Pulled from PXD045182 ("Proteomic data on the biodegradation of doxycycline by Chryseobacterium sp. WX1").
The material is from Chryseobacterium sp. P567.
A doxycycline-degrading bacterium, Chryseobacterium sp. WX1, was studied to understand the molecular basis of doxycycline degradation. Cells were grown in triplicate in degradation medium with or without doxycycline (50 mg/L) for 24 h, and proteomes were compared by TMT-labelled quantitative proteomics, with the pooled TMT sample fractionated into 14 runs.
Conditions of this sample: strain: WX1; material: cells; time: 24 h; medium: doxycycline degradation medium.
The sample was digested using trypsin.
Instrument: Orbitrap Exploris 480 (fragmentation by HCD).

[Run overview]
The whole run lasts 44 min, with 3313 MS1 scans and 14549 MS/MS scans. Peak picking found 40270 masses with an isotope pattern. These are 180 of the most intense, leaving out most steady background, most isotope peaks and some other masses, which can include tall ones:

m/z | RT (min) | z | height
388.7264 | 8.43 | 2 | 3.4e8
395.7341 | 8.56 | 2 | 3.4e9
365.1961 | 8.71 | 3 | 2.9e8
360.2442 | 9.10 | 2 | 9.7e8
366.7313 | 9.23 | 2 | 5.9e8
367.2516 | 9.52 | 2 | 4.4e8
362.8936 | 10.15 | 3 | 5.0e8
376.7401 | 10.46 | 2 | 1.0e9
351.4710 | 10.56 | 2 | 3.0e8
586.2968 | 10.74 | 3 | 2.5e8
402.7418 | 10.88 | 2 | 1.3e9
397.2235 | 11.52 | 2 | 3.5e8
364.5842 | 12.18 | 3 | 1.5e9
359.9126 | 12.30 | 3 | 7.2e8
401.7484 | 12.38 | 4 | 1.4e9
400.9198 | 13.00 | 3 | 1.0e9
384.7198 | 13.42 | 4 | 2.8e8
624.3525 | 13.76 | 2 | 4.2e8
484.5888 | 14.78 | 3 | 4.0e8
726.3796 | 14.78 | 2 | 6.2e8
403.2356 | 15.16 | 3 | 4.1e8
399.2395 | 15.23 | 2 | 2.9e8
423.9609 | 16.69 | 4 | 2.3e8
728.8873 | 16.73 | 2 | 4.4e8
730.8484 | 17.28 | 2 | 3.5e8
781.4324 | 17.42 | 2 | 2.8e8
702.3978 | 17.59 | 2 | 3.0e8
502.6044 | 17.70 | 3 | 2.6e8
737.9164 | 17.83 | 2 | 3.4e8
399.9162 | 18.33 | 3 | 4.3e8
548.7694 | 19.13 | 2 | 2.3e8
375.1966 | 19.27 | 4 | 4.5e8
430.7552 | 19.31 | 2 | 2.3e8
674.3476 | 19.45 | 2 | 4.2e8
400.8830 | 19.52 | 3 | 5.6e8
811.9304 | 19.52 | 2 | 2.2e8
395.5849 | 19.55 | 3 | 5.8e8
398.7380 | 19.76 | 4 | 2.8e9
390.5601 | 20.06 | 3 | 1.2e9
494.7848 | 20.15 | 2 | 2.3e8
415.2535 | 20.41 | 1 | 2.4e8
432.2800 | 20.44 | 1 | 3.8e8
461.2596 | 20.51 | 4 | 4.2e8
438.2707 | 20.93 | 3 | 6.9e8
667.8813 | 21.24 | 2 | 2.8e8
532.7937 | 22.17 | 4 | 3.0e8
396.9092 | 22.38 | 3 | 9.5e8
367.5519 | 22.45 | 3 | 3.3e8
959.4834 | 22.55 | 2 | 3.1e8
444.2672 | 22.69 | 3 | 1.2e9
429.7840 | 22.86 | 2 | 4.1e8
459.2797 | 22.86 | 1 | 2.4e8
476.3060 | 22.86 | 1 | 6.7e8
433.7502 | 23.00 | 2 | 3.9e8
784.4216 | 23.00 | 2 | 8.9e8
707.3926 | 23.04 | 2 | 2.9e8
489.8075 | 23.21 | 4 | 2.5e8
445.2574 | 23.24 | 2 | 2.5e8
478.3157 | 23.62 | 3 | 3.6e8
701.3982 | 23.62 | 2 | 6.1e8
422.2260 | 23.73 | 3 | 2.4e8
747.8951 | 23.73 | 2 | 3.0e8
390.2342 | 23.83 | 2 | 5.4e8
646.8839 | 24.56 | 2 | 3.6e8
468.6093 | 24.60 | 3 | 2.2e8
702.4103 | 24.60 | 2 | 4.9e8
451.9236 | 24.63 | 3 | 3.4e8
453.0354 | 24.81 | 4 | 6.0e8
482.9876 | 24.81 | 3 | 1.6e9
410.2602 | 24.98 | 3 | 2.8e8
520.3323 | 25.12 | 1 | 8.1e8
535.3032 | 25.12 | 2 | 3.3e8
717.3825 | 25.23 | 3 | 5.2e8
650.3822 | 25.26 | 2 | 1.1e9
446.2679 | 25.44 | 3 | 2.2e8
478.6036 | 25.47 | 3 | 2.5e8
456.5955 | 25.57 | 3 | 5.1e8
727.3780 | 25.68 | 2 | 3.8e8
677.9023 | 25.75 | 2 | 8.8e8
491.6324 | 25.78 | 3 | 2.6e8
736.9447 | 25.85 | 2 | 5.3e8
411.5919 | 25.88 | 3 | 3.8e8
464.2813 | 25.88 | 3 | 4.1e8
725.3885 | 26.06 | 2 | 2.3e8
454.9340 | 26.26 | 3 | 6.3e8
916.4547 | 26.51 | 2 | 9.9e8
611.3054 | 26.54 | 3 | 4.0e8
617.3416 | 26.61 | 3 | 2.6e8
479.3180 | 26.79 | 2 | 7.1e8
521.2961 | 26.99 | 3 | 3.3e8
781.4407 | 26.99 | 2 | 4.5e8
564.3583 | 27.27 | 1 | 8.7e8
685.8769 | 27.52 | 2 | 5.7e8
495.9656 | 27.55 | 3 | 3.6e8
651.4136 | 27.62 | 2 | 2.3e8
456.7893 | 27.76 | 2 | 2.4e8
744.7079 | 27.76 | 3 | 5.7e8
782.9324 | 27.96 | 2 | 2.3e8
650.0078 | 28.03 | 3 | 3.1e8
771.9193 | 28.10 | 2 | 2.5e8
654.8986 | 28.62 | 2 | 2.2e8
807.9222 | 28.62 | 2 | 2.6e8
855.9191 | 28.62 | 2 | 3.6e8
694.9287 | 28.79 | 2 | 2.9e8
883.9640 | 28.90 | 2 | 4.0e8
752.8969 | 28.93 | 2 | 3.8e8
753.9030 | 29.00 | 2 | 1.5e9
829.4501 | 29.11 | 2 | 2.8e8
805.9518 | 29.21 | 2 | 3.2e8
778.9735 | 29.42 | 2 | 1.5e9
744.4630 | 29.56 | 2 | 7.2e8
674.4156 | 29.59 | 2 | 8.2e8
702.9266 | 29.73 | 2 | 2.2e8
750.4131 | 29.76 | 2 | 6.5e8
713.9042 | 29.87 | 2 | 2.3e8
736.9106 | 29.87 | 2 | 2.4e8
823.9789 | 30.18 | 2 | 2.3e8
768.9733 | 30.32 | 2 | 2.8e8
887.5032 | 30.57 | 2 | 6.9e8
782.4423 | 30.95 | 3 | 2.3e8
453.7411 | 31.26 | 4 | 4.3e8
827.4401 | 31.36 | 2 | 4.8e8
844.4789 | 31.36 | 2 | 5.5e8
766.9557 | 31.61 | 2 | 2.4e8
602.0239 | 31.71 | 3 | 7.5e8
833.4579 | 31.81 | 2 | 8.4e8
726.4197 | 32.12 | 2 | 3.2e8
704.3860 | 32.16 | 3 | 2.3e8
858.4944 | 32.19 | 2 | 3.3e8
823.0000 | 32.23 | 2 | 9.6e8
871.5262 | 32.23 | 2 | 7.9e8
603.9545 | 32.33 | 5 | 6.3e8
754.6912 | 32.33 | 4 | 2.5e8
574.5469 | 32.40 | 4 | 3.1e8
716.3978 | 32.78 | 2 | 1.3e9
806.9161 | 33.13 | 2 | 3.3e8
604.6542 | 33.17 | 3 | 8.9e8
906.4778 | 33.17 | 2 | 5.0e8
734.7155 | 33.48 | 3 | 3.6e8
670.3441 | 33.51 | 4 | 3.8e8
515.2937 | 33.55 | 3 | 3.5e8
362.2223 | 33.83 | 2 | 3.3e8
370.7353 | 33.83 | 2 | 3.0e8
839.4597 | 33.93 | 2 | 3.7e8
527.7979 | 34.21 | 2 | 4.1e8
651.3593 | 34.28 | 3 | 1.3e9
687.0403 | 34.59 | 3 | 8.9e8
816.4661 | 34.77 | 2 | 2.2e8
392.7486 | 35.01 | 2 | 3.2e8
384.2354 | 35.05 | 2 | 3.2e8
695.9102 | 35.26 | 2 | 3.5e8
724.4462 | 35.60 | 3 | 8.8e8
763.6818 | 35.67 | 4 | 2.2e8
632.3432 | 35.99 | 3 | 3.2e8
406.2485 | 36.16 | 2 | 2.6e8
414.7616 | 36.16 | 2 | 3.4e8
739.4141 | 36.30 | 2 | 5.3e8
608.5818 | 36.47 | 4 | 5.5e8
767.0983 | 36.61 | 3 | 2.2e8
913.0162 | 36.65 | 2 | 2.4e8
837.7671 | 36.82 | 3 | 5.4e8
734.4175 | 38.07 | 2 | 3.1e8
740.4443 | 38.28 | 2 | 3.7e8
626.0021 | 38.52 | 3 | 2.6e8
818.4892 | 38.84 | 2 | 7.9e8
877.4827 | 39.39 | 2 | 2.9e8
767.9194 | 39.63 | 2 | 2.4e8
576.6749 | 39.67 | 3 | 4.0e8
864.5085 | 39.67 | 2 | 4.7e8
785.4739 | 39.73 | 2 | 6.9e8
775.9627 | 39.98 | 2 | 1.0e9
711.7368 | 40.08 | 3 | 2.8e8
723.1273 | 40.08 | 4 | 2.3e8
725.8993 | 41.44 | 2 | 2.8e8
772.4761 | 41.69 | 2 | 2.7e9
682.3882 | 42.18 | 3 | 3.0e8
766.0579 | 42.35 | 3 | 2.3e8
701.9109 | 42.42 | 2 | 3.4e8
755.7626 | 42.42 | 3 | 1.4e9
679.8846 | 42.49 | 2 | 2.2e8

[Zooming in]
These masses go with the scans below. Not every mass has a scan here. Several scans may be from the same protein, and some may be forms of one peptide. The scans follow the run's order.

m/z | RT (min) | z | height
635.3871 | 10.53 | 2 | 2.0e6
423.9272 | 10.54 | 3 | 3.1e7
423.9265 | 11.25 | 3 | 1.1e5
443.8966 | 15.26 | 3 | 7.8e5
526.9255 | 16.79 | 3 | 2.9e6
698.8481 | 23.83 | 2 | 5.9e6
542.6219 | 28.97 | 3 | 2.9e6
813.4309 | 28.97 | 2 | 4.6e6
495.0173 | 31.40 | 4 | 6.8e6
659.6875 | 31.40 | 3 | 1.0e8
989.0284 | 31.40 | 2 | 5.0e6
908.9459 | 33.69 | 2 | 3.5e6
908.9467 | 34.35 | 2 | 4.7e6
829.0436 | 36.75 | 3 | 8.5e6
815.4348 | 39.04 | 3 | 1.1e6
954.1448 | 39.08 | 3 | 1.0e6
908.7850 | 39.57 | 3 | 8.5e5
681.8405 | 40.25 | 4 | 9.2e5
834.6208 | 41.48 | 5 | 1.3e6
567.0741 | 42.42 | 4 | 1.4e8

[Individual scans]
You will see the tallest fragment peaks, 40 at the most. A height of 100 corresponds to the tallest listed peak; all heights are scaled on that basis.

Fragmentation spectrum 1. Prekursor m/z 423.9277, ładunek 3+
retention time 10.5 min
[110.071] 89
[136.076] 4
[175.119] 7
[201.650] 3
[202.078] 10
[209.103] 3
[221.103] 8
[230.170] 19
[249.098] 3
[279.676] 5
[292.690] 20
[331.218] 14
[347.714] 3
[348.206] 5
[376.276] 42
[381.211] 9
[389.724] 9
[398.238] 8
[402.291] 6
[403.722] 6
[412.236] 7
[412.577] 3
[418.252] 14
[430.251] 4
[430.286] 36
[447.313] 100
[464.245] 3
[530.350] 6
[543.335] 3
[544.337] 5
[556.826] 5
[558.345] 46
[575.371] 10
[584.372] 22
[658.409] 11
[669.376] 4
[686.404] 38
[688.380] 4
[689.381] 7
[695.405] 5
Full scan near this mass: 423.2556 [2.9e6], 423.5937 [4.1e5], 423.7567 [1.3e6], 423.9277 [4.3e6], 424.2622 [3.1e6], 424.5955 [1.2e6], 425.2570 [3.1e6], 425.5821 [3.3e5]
Fragment matches: 376.276 (y1 +K(+229.16)); 447.313 (y2 +A); 584.372 (y3 +H); 292.690 (y3^2+); 331.218 (b1 +(+229.16)-T); 430.286 (b2 +V); 558.345 (b3 +Q); 686.404 (b4 +Q); 412.236 (b5^2+ +H); 695.405 (y4-NH3); 348.206 (y4-NH3^2+); 669.376 (b4-NH3); 403.722 (b5-NH3^2+); 402.291 (a2); 530.350 (a3); 658.409 (a4); 418.252 (prec-NH3^3+); 209.103 (int HA); 110.071 (imm(H)); 230.170 (tag ion)
Peptide matches:
- (+229.16)-TVQQHAK(+229.16), 99%

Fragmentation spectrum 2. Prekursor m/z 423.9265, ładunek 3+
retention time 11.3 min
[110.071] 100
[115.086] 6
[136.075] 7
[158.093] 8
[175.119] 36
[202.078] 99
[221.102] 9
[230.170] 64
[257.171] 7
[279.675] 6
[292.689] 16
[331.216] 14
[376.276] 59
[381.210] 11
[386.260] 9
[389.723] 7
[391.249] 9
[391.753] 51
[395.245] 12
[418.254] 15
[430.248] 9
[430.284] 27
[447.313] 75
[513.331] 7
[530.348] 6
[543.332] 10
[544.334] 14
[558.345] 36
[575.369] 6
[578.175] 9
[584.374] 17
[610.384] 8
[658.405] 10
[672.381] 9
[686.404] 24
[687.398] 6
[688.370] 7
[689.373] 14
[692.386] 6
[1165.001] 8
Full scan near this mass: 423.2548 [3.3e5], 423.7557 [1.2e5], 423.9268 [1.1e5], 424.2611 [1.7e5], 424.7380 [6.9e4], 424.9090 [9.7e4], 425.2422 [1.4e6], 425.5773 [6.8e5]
The same precursor as scan 1. Shared peaks include scan 1's b1, b2, b3, b4, y1, y2, y3 and y3^2+.
Fragment matches: 376.276 (y1 +K(+229.16)); 447.313 (y2 +A); 584.374 (y3 +H); 292.689 (y3^2+); 331.216 (b1 +(+229.16)-T); 430.284 (b2 +V); 558.345 (b3 +Q); 686.404 (b4 +Q); 530.348 (a3); 658.405 (a4); 418.254 (prec-NH3^3+); 110.071 (imm(H)); 230.170 (tag ion)
Peptide matches:
- (+229.16)-TVQQHAK(+229.16), 99%

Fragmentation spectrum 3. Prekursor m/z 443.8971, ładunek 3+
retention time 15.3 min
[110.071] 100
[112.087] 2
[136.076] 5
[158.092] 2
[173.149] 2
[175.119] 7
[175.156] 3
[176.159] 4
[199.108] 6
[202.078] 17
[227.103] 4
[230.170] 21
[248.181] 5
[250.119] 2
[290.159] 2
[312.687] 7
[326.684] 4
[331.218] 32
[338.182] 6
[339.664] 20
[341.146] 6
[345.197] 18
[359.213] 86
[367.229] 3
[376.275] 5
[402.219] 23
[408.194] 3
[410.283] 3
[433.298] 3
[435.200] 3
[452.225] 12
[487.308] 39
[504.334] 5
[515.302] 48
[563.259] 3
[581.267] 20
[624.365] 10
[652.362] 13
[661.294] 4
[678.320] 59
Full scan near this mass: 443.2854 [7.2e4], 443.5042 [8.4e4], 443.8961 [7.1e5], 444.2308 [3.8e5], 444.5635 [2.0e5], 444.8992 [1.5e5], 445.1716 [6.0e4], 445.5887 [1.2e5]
Fragment matches: 175.119 (y1 +R); 338.182 (y2 +Y); 452.225 (y3 +N); 581.267 (y4 +E); 678.320 (y5 +P); 339.664 (y5^2+); 408.194 (y6^2+ +H); 345.197 (b1 +(+229.16)-N(+0.98)); 402.219 (b2 +G); 515.302 (b3 +I); 652.362 (b4 +H); 326.684 (b4^2+); 158.092 (y1-NH3); 435.200 (y3-NH3); 563.259 (y4-H2O); 661.294 (y5-NH3); 487.308 (a3); 624.365 (a4); 199.108 (int PE-CO); 227.103 (int PE); 341.146 (int PEN); 110.071 (imm(H)); 112.087 (imm(R-NH3)); 136.076 (imm(Y)); 230.170 (tag ion)
Peptide matches:
- (+229.16)-N(+0.98)GIHPENYR, 99%

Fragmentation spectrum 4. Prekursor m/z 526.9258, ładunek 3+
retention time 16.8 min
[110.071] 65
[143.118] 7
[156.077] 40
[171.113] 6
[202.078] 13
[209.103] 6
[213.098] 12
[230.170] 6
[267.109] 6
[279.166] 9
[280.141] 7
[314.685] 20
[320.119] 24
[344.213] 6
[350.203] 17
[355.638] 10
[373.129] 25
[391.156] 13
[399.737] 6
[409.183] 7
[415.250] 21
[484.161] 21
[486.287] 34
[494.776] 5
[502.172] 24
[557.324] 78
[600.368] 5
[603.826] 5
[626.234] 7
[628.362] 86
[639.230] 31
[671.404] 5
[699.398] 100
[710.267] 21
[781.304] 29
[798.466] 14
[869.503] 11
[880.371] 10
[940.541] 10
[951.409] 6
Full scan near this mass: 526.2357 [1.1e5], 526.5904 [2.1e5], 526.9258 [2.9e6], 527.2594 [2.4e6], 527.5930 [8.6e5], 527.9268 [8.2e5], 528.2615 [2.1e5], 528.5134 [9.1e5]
Fragment matches: 156.077 (y1 +H); 213.098 (y2 +G); 373.129 (y3 +C(+57.02)); 502.172 (y4 +E); 639.230 (y5 +H); 320.119 (y5^2+); 710.267 (y6 +A); 355.638 (y6^2+); 781.304 (y7 +A); 391.156 (y7^2+); 880.371 (y8 +V); 951.409 (y9 +A); 344.213 (b1 +(+229.16)-N); 415.250 (b2 +A); 486.287 (b3 +A); 557.324 (b4 +A); 628.362 (b5 +A); 699.398 (b6 +A); 798.466 (b7 +V); 869.503 (b8 +A); 940.541 (b9 +A); 603.826 (b11^2+ +HE); 484.161 (y4-H2O); 600.368 (a5); 671.404 (a6); 143.118 (int AV-CO); 171.113 (int AV); 209.103 (int AH); 267.109 (int HE); 280.141 (int AAH); 409.183 (int AAHE); 110.071 (imm(H)); 230.170 (tag ion)
Peptide matches:
- (+229.16)-NAAAAAVAAHEC(+57.02)GH, 99%

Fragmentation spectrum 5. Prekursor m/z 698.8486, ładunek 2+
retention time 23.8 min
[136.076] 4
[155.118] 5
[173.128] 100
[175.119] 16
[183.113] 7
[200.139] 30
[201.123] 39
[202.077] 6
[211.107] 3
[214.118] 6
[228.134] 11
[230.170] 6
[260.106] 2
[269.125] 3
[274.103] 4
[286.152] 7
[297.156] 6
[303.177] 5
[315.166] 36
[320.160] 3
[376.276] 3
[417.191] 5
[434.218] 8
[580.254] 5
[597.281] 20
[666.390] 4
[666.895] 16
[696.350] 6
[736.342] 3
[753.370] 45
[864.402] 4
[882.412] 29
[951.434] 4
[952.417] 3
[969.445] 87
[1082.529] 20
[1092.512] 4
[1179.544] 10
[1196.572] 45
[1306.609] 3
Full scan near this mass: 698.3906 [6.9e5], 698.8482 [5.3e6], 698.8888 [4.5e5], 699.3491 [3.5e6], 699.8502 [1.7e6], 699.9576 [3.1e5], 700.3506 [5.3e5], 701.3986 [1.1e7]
Fragment matches: 175.119 (y1 +R); 303.177 (y2 +Q); 434.218 (y3 +M); 597.281 (y4 +Y); 696.350 (y5 +V); 753.370 (y6 +G); 882.412 (y7 +E); 969.445 (y8 +S); 1082.529 (y9 +L); 1196.572 (y10 +N); 201.123 (b2 +TV); 315.166 (b3 +N); 286.152 (y2-NH3); 417.191 (y3-NH3); 580.254 (y4-NH3); 736.342 (y6-NH3); 864.402 (y7-H2O); 951.434 (y8-H2O); 952.417 (y8-NH3); 1179.544 (y10-NH3); 183.113 (b2-H2O); 297.156 (b3-H2O); 173.128 (a2); 200.139 (int NL-CO); 214.118 (int VN); 228.134 (int NL); 260.106 (int MQ); 274.103 (int SEG); 320.160 (int GVY); 136.076 (imm(Y))
Peptide matches:
- TVNLSEGVYMQR, 99%

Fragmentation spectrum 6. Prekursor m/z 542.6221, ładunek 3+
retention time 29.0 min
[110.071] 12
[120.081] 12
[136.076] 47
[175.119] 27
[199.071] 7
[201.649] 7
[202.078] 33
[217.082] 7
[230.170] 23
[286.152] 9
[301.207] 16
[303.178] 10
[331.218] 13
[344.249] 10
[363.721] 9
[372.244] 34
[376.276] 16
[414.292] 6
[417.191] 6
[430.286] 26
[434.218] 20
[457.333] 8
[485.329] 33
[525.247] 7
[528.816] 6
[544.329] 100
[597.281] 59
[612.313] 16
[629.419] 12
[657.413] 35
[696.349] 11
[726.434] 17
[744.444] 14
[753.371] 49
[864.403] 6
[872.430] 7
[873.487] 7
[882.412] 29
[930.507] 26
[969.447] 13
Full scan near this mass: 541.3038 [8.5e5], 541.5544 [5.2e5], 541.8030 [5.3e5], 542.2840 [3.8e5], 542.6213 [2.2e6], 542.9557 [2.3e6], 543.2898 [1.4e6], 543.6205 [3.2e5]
Against scan 5, the neutral mass is about 229.16 Da heavier. The peaks in common include scan 5's y1, y2, y3, y4, y5, y6, y7 and y8. Moved by the same mass: scan 5's b2 to 430.286, b3 to 544.329.
Fragment matches: 175.119 (y1 +R); 303.178 (y2 +Q); 434.218 (y3 +M); 597.281 (y4 +Y); 696.349 (y5 +V); 753.371 (y6 +G); 882.412 (y7 +E); 969.447 (y8 +S); 331.218 (b1 +(+229.16)-T); 430.286 (b2 +V); 544.329 (b3 +N); 657.413 (b4 +L); 744.444 (b5 +S); 873.487 (b6 +E); 930.507 (b7 +G); 286.152 (y2-NH3); 417.191 (y3-NH3); 864.403 (y7-H2O); 726.434 (b5-H2O); 629.419 (a4); 199.071 (int SE-H2O); 217.082 (int SE); 136.076 (imm(Y)); 230.170 (tag ion)
Peptide matches:
- (+229.16)-TVNLSEGVYMQR, 99%

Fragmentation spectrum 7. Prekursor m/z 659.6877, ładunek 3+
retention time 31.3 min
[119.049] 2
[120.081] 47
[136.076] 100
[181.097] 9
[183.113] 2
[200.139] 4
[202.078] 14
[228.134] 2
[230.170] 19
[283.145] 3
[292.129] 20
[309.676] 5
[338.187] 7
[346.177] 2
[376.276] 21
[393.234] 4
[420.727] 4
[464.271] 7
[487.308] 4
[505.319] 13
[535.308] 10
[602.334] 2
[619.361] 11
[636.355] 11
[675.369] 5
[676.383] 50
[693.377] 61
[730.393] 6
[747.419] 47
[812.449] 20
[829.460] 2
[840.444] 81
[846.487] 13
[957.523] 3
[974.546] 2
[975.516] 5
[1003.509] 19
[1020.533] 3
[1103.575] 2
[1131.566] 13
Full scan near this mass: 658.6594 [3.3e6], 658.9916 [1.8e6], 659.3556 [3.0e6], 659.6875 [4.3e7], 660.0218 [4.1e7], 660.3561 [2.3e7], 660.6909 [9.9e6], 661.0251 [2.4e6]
Fragment matches: 376.276 (y1 +K(+229.16)); 505.319 (y2 +E); 619.361 (y3 +N); 676.383 (y4 +G); 747.419 (y5 +A); 846.487 (y6 +V); 974.546 (y7 +Q); 393.234 (b1 +(+229.16)-Y); 464.271 (b2 +A); 535.308 (b3 +A); 636.355 (b4 +T); 693.377 (b5 +G); 840.444 (b6 +F); 1003.509 (b7 +Y); 1131.566 (b8 +Q); 487.308 (y2-H2O); 602.334 (y3-NH3); 730.393 (y5-NH3); 829.460 (y6-NH3); 957.523 (y7-NH3); 675.369 (b5-H2O); 812.449 (a6); 975.516 (a7); 1103.575 (a8); 200.139 (int QV-CO); 228.134 (int QV); 292.129 (int YQ); 120.081 (imm(F)); 136.076 (imm(Y)); 230.170 (tag ion)
Peptide matches:
- (+229.16)-YAATGFYQVAGNEK(+229.16), 99%

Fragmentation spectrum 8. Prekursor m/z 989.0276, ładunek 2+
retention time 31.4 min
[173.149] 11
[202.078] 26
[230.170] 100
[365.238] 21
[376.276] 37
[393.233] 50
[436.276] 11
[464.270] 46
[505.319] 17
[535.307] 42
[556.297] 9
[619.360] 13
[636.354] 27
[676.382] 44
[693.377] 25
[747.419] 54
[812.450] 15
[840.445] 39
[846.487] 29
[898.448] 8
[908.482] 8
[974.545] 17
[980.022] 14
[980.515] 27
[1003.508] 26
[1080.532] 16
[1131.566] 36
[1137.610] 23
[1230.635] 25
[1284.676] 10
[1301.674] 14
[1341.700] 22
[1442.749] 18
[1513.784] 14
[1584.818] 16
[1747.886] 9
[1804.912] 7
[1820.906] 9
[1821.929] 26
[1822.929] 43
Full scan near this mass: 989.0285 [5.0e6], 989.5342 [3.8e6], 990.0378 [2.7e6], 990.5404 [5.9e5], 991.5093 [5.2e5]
Same neutral mass as scan 7, in a different charge state and at about the same time. Shared peaks include scan 7's b8, y1, y2, y3, y4, y5, y6 and y7.
Fragment matches: 376.276 (y1 +K(+229.16)); 505.319 (y2 +E); 619.360 (y3 +N); 676.382 (y4 +G); 747.419 (y5 +A); 846.487 (y6 +V); 974.545 (y7 +Q); 1137.610 (y8 +Y); 1284.676 (y9 +F); 1341.700 (y10 +G); 1442.749 (y11 +T); 1513.784 (y12 +A); 1584.818 (y13 +A); 393.233 (b1 +(+229.16)-Y); 464.270 (b2 +A); 535.307 (b3 +A); 636.354 (b4 +T); 693.377 (b5 +G); 840.445 (b6 +F); 1003.508 (b7 +Y); 1131.566 (b8 +Q); 1230.635 (b9 +V); 1301.674 (b10 +A); 365.238 (a1); 436.276 (a2); 812.450 (a6); 980.022 (prec-H2O^2+); 980.515 (prec-NH3^2+); 230.170 (tag ion)
Peptide matches:
- (+229.16)-YAATGFYQVAGNEK(+229.16), 99%

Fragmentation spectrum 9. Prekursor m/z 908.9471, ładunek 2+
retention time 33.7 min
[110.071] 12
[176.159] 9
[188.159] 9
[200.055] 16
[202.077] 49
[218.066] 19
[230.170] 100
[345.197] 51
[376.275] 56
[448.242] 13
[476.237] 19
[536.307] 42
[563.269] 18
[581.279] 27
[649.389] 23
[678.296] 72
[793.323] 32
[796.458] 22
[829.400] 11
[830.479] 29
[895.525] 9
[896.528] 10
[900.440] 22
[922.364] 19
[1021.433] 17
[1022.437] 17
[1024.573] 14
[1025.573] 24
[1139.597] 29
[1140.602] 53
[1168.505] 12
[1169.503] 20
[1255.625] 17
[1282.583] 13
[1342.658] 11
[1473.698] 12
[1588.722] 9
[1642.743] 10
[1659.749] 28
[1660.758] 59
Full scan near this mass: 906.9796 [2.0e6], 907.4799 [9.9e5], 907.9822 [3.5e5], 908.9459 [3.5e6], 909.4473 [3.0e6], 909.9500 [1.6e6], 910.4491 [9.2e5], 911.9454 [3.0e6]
Fragment matches: 376.275 (y1 +K(+229.16)); 536.307 (y2 +C(+57.02)); 649.389 (y3 +L); 796.458 (y4 +F); 895.525 (y5 +V); 1024.573 (y6 +E); 1139.597 (y7 +D); 345.197 (b1 +(+229.16)-D); 476.237 (b2 +M); 563.269 (b3 +S); 678.296 (b4 +N(+0.98)); 793.323 (b5 +D); 922.364 (b6 +E); 1021.433 (b7 +V); 1168.505 (b8 +F); 448.242 (a2); 900.440 (prec-NH3^2+); 230.170 (tag ion); 896.528 (y5 isotope); 1022.437 (b7 isotope)
Peptide matches:
- (+229.16)-DMSN(+0.98)DEVFLC(+57.02)K(+229.16), 99%

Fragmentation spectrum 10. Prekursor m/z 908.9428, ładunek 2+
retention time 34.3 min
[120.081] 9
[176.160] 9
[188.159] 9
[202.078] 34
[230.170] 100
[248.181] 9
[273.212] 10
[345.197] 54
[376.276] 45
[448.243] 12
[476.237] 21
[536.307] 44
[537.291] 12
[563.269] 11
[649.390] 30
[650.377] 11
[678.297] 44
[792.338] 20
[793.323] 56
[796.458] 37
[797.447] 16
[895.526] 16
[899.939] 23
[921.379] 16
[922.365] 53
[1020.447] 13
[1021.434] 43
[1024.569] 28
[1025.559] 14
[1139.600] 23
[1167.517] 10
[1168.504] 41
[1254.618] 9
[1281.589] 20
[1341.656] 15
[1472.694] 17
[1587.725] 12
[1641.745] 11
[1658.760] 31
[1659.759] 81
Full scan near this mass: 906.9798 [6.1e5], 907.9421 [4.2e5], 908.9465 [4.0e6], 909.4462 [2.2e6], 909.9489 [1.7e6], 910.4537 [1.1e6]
The same precursor as scan 9. The peaks in common include scan 9's b8, y1, y2, y3, y4, y5, y6 and y7.
Fragment matches: 376.276 (y1 +K(+229.16)); 536.307 (y2 +C(+57.02)); 649.390 (y3 +L); 796.458 (y4 +F); 895.526 (y5 +V); 1024.569 (y6 +E); 1139.600 (y7 +D); 1254.618 (y8 +N(+0.98)); 1341.656 (y9 +S); 1472.694 (y10 +M); 345.197 (b1 +(+229.16)-D); 476.237 (b2 +M); 563.269 (b3 +S); 678.297 (b4 +N(+0.98)); 793.323 (b5 +D); 922.365 (b6 +E); 1021.434 (b7 +V); 1168.504 (b8 +F); 1281.589 (b9 +L); 448.243 (a2); 899.939 (prec-H2O^2+); 120.081 (imm(F)); 230.170 (tag ion)
Peptide matches:
- (+229.16)-DMSN(+0.98)DEVFLC(+57.02)K(+229.16), 99%

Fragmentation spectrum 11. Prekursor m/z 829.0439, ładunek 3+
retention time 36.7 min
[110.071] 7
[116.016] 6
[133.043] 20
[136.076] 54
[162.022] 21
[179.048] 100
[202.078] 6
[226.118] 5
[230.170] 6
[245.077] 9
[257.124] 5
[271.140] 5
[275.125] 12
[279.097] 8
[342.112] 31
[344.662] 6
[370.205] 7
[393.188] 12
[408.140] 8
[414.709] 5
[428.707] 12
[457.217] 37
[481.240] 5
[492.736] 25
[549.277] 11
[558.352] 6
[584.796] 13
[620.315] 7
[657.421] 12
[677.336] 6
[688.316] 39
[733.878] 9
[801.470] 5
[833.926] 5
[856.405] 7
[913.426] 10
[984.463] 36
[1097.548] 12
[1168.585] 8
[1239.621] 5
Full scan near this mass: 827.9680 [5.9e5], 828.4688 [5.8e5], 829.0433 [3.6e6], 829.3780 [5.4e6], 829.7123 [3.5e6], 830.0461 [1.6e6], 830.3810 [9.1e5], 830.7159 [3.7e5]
Fragment matches: 179.048 (y1 +C(+57.02)); 342.112 (y2 +Y); 275.125 (b2 +HH); 688.316 (b6); 344.662 (b6^2+); 393.188 (b7^2+ +P); 856.405 (b8 +A); 428.707 (b8^2+); 913.426 (b9 +G); 457.217 (b9^2+); 984.463 (b10 +A); 492.736 (b10^2+); 1097.548 (b11 +I); 549.277 (b11^2+); 1168.585 (b12 +A); 584.796 (b12^2+); 1239.621 (b13 +A); 620.315 (b13^2+); 677.336 (b14^2+ +N); 733.878 (b15^2+ +L); 226.118 (int PAG); 245.077 (int DE); 257.124 (int AAN); 271.140 (int QAA); 279.097 (int YD); 370.205 (int IAAN); 408.140 (int YDE); 110.071 (imm(H)); 133.043 (imm(C(cam))); 136.076 (imm(Y))
Peptide matches:
- HHIEGNPAGAIAANLQAAYDEYC(+57.02), 99%

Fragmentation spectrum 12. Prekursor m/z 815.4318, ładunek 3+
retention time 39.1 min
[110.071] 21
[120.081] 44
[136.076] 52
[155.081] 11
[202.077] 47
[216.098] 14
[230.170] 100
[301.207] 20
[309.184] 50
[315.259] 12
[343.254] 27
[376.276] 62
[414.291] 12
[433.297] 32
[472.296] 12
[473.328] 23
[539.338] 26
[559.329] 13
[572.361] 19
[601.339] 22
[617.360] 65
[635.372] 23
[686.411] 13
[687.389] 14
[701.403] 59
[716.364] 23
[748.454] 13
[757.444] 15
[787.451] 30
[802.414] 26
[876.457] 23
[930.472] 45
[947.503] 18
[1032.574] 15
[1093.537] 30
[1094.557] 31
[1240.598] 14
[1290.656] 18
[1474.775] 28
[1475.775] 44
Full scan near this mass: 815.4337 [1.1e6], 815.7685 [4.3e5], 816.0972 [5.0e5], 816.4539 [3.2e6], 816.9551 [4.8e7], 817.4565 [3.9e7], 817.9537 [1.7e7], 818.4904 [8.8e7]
Fragment matches: 376.276 (y1 +K(+229.16)); 433.297 (y2 +G); 635.372 (y3 +W(+15.99)); 748.454 (y4 +L); 559.329 (b3 +(+229.16)-DLT); 687.389 (b4 +Q); 802.414 (b5 +D); 930.472 (b6 +Q); 1093.537 (b7 +Y); 1240.598 (b8 +F); 617.360 (y3-H2O); 120.081 (imm(F)); 136.076 (imm(Y)); 230.170 (tag ion)
Peptide matches:
- (+229.16)-DLTQDQYFNTLQLW(+15.99)GK(+229.16), 90%

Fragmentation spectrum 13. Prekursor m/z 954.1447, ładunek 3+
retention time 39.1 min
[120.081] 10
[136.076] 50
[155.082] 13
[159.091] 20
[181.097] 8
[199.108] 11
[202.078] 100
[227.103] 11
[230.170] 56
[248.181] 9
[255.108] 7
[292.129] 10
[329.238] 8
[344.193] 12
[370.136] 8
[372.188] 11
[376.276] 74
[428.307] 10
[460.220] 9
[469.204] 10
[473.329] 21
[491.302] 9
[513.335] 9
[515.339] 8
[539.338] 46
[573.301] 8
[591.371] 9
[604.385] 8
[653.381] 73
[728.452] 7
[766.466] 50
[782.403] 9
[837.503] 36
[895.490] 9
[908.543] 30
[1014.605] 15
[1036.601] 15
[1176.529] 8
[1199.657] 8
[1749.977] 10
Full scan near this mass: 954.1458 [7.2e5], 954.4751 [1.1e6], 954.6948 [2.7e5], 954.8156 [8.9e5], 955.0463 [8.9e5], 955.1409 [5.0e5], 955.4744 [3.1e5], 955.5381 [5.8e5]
Fragment matches: 376.276 (y1 +K(+229.16)); 539.338 (y2 +Y); 653.381 (y3 +N); 766.466 (y4 +L); 837.503 (y5 +A); 908.543 (y6 +A); 1036.601 (y7 +Q); 1199.657 (y8 +Y); 372.188 (b5); 255.108 (b4-H2O); 469.204 (b6-NH3); 344.193 (a5); 292.129 (int YQ); 460.220 (int PSFQ); 573.301 (int PSFQL); 120.081 (imm(F)); 136.076 (imm(Y)); 159.091 (imm(W)); 230.170 (tag ion)
Peptide matches:
- GASGVNPSFQLGTGSWDYQAALNYK(+229.16), 90%

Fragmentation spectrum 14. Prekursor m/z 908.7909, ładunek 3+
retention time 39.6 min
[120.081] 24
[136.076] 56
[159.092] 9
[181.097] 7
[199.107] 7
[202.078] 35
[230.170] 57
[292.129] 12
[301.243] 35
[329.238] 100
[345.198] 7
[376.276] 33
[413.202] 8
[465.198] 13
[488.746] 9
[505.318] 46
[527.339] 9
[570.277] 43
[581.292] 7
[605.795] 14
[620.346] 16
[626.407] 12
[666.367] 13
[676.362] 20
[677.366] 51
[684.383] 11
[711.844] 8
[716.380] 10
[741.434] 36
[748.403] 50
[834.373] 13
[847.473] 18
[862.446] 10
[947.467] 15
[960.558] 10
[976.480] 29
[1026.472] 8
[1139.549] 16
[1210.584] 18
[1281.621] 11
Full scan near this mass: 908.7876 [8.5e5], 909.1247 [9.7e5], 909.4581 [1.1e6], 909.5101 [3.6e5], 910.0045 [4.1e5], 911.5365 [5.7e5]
Fragment matches: 376.276 (y1 +K(+229.16)); 505.318 (y2 +E); 620.346 (y3 +N(+0.98)); 677.366 (y4 +G); 748.403 (y5 +A); 847.473 (y6 +V); 676.362 (b4); 862.446 (b5 +W); 976.480 (b6 +N); 1139.549 (b7 +Y); 1210.584 (b8 +A); 1281.621 (b9 +A); 292.129 (int YQ); 120.081 (imm(F)); 136.076 (imm(Y)); 159.092 (imm(W)); 230.170 (tag ion)
Peptide matches:
- (+229.16)-FGNQWNYAATGFYQVAGN(+0.98)EK(+229.16), 99%

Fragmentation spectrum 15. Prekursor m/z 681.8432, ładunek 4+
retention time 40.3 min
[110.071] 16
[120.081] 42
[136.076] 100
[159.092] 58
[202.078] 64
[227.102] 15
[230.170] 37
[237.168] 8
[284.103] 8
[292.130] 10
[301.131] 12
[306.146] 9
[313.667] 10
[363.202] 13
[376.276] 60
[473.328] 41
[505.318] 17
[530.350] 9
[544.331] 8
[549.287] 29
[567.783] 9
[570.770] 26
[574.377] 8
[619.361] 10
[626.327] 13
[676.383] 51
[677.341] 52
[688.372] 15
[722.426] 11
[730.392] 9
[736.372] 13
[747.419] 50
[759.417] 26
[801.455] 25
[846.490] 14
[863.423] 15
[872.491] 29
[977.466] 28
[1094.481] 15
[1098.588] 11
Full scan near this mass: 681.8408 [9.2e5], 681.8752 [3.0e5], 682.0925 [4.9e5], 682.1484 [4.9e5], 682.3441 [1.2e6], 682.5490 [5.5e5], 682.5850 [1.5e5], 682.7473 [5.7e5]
Compared with scan 7, the neutral mass is about 747.30 Da heavier. Shared peaks include scan 7's y1, y2, y3, y4, y5 and y6.
Fragment matches: 376.276 (y1 +K(+229.16)); 505.318 (y2 +E); 619.361 (y3 +N); 676.383 (y4 +G); 747.419 (y5 +A); 846.490 (y6 +V); 549.287 (b3 +(+229.16)-FGN(+0.98)); 677.341 (b4 +Q); 863.423 (b5 +W); 977.466 (b6 +N); 730.392 (y5-NH3); 292.130 (int YQ); 301.131 (int WN); 306.146 (int YAA); 120.081 (imm(F)); 136.076 (imm(Y)); 159.092 (imm(W)); 230.170 (tag ion)
Peptide matches:
- (+229.16)-FGN(+0.98)QWNYAATGFYQVAGNEK(+229.16), 95%

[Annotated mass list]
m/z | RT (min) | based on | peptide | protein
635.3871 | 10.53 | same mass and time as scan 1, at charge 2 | (+229.16)-TVQQHAK(+229.16) | rpe
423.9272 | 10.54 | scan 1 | (+229.16)-TVQQHAK(+229.16) | rpe
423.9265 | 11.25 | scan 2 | (+229.16)-TVQQHAK(+229.16) | rpe
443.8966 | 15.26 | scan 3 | (+229.16)-N(+0.98)GIHPENYR | rpmE2
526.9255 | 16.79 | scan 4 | (+229.16)-NAAAAAVAAHEC(+57.02)GH | Zinc metallopeptidase (A0AAD0YY81)
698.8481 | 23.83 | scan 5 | TVNLSEGVYMQR | Zinc metallopeptidase (A0AAD0YY81)
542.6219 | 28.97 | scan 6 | (+229.16)-TVNLSEGVYMQR | Zinc metallopeptidase (A0AAD0YY81)
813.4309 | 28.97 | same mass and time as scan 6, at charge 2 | (+229.16)-TVNLSEGVYMQR | Zinc metallopeptidase (A0AAD0YY81)
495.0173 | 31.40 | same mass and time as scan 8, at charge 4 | (+229.16)-YAATGFYQVAGNEK(+229.16) | Transporter (A0A411DNV3)
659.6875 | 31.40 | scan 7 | (+229.16)-YAATGFYQVAGNEK(+229.16) | Transporter (A0A411DNV3)
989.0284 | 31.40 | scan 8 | (+229.16)-YAATGFYQVAGNEK(+229.16) | Transporter (A0A411DNV3)
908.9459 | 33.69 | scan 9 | (+229.16)-DMSN(+0.98)DEVFLC(+57.02)K(+229.16) | rpmE2
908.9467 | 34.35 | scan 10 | (+229.16)-DMSN(+0.98)DEVFLC(+57.02)K(+229.16) | rpmE2
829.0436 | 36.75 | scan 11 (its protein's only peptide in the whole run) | HHIEGNPAGAIAANLQAAYDEYC(+57.02) | BrxA/BrxB family bacilliredoxin (A0A1Z3W628) (rests on one peptide)
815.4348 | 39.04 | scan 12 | (+229.16)-DLTQDQYFNTLQLW(+15.99)GK(+229.16) | Transporter (A0A411DNV3)
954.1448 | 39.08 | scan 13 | GASGVNPSFQLGTGSWDYQAALNYK(+229.16) | Transporter (A0A411DNV3)
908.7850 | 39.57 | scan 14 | (+229.16)-FGNQWNYAATGFYQVAGN(+0.98)EK(+229.16) | Transporter (A0A411DNV3)
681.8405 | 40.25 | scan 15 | (+229.16)-FGN(+0.98)QWNYAATGFYQVAGNEK(+229.16) | Transporter (A0A411DNV3)
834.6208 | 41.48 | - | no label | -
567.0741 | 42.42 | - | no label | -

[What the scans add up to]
- Scans 3, 9 and 10: 2 peptides of Large ribosomal subunit protein bL31B (rpmE2, A0A1N7QWA3, Chryseobacterium gambrini). These scans cover residues 3-11 and 17-27 of its 83 residues.
- Scans 4, 5 and 6: 2 peptides of Zinc metallopeptidase (EG352_19040, A0AAD0YY81, Chryseobacterium indologenes). These scans cover residues 75-100 of its 236 residues.
- Scans 7, 8, 12, 13, 14 and 15: 4 peptides of Transporter (EU348_12580, A0A411DNV3, Chryseobacterium indologenes). These scans cover residues 83-98, 168-192 and 218-237 of its 315 residues.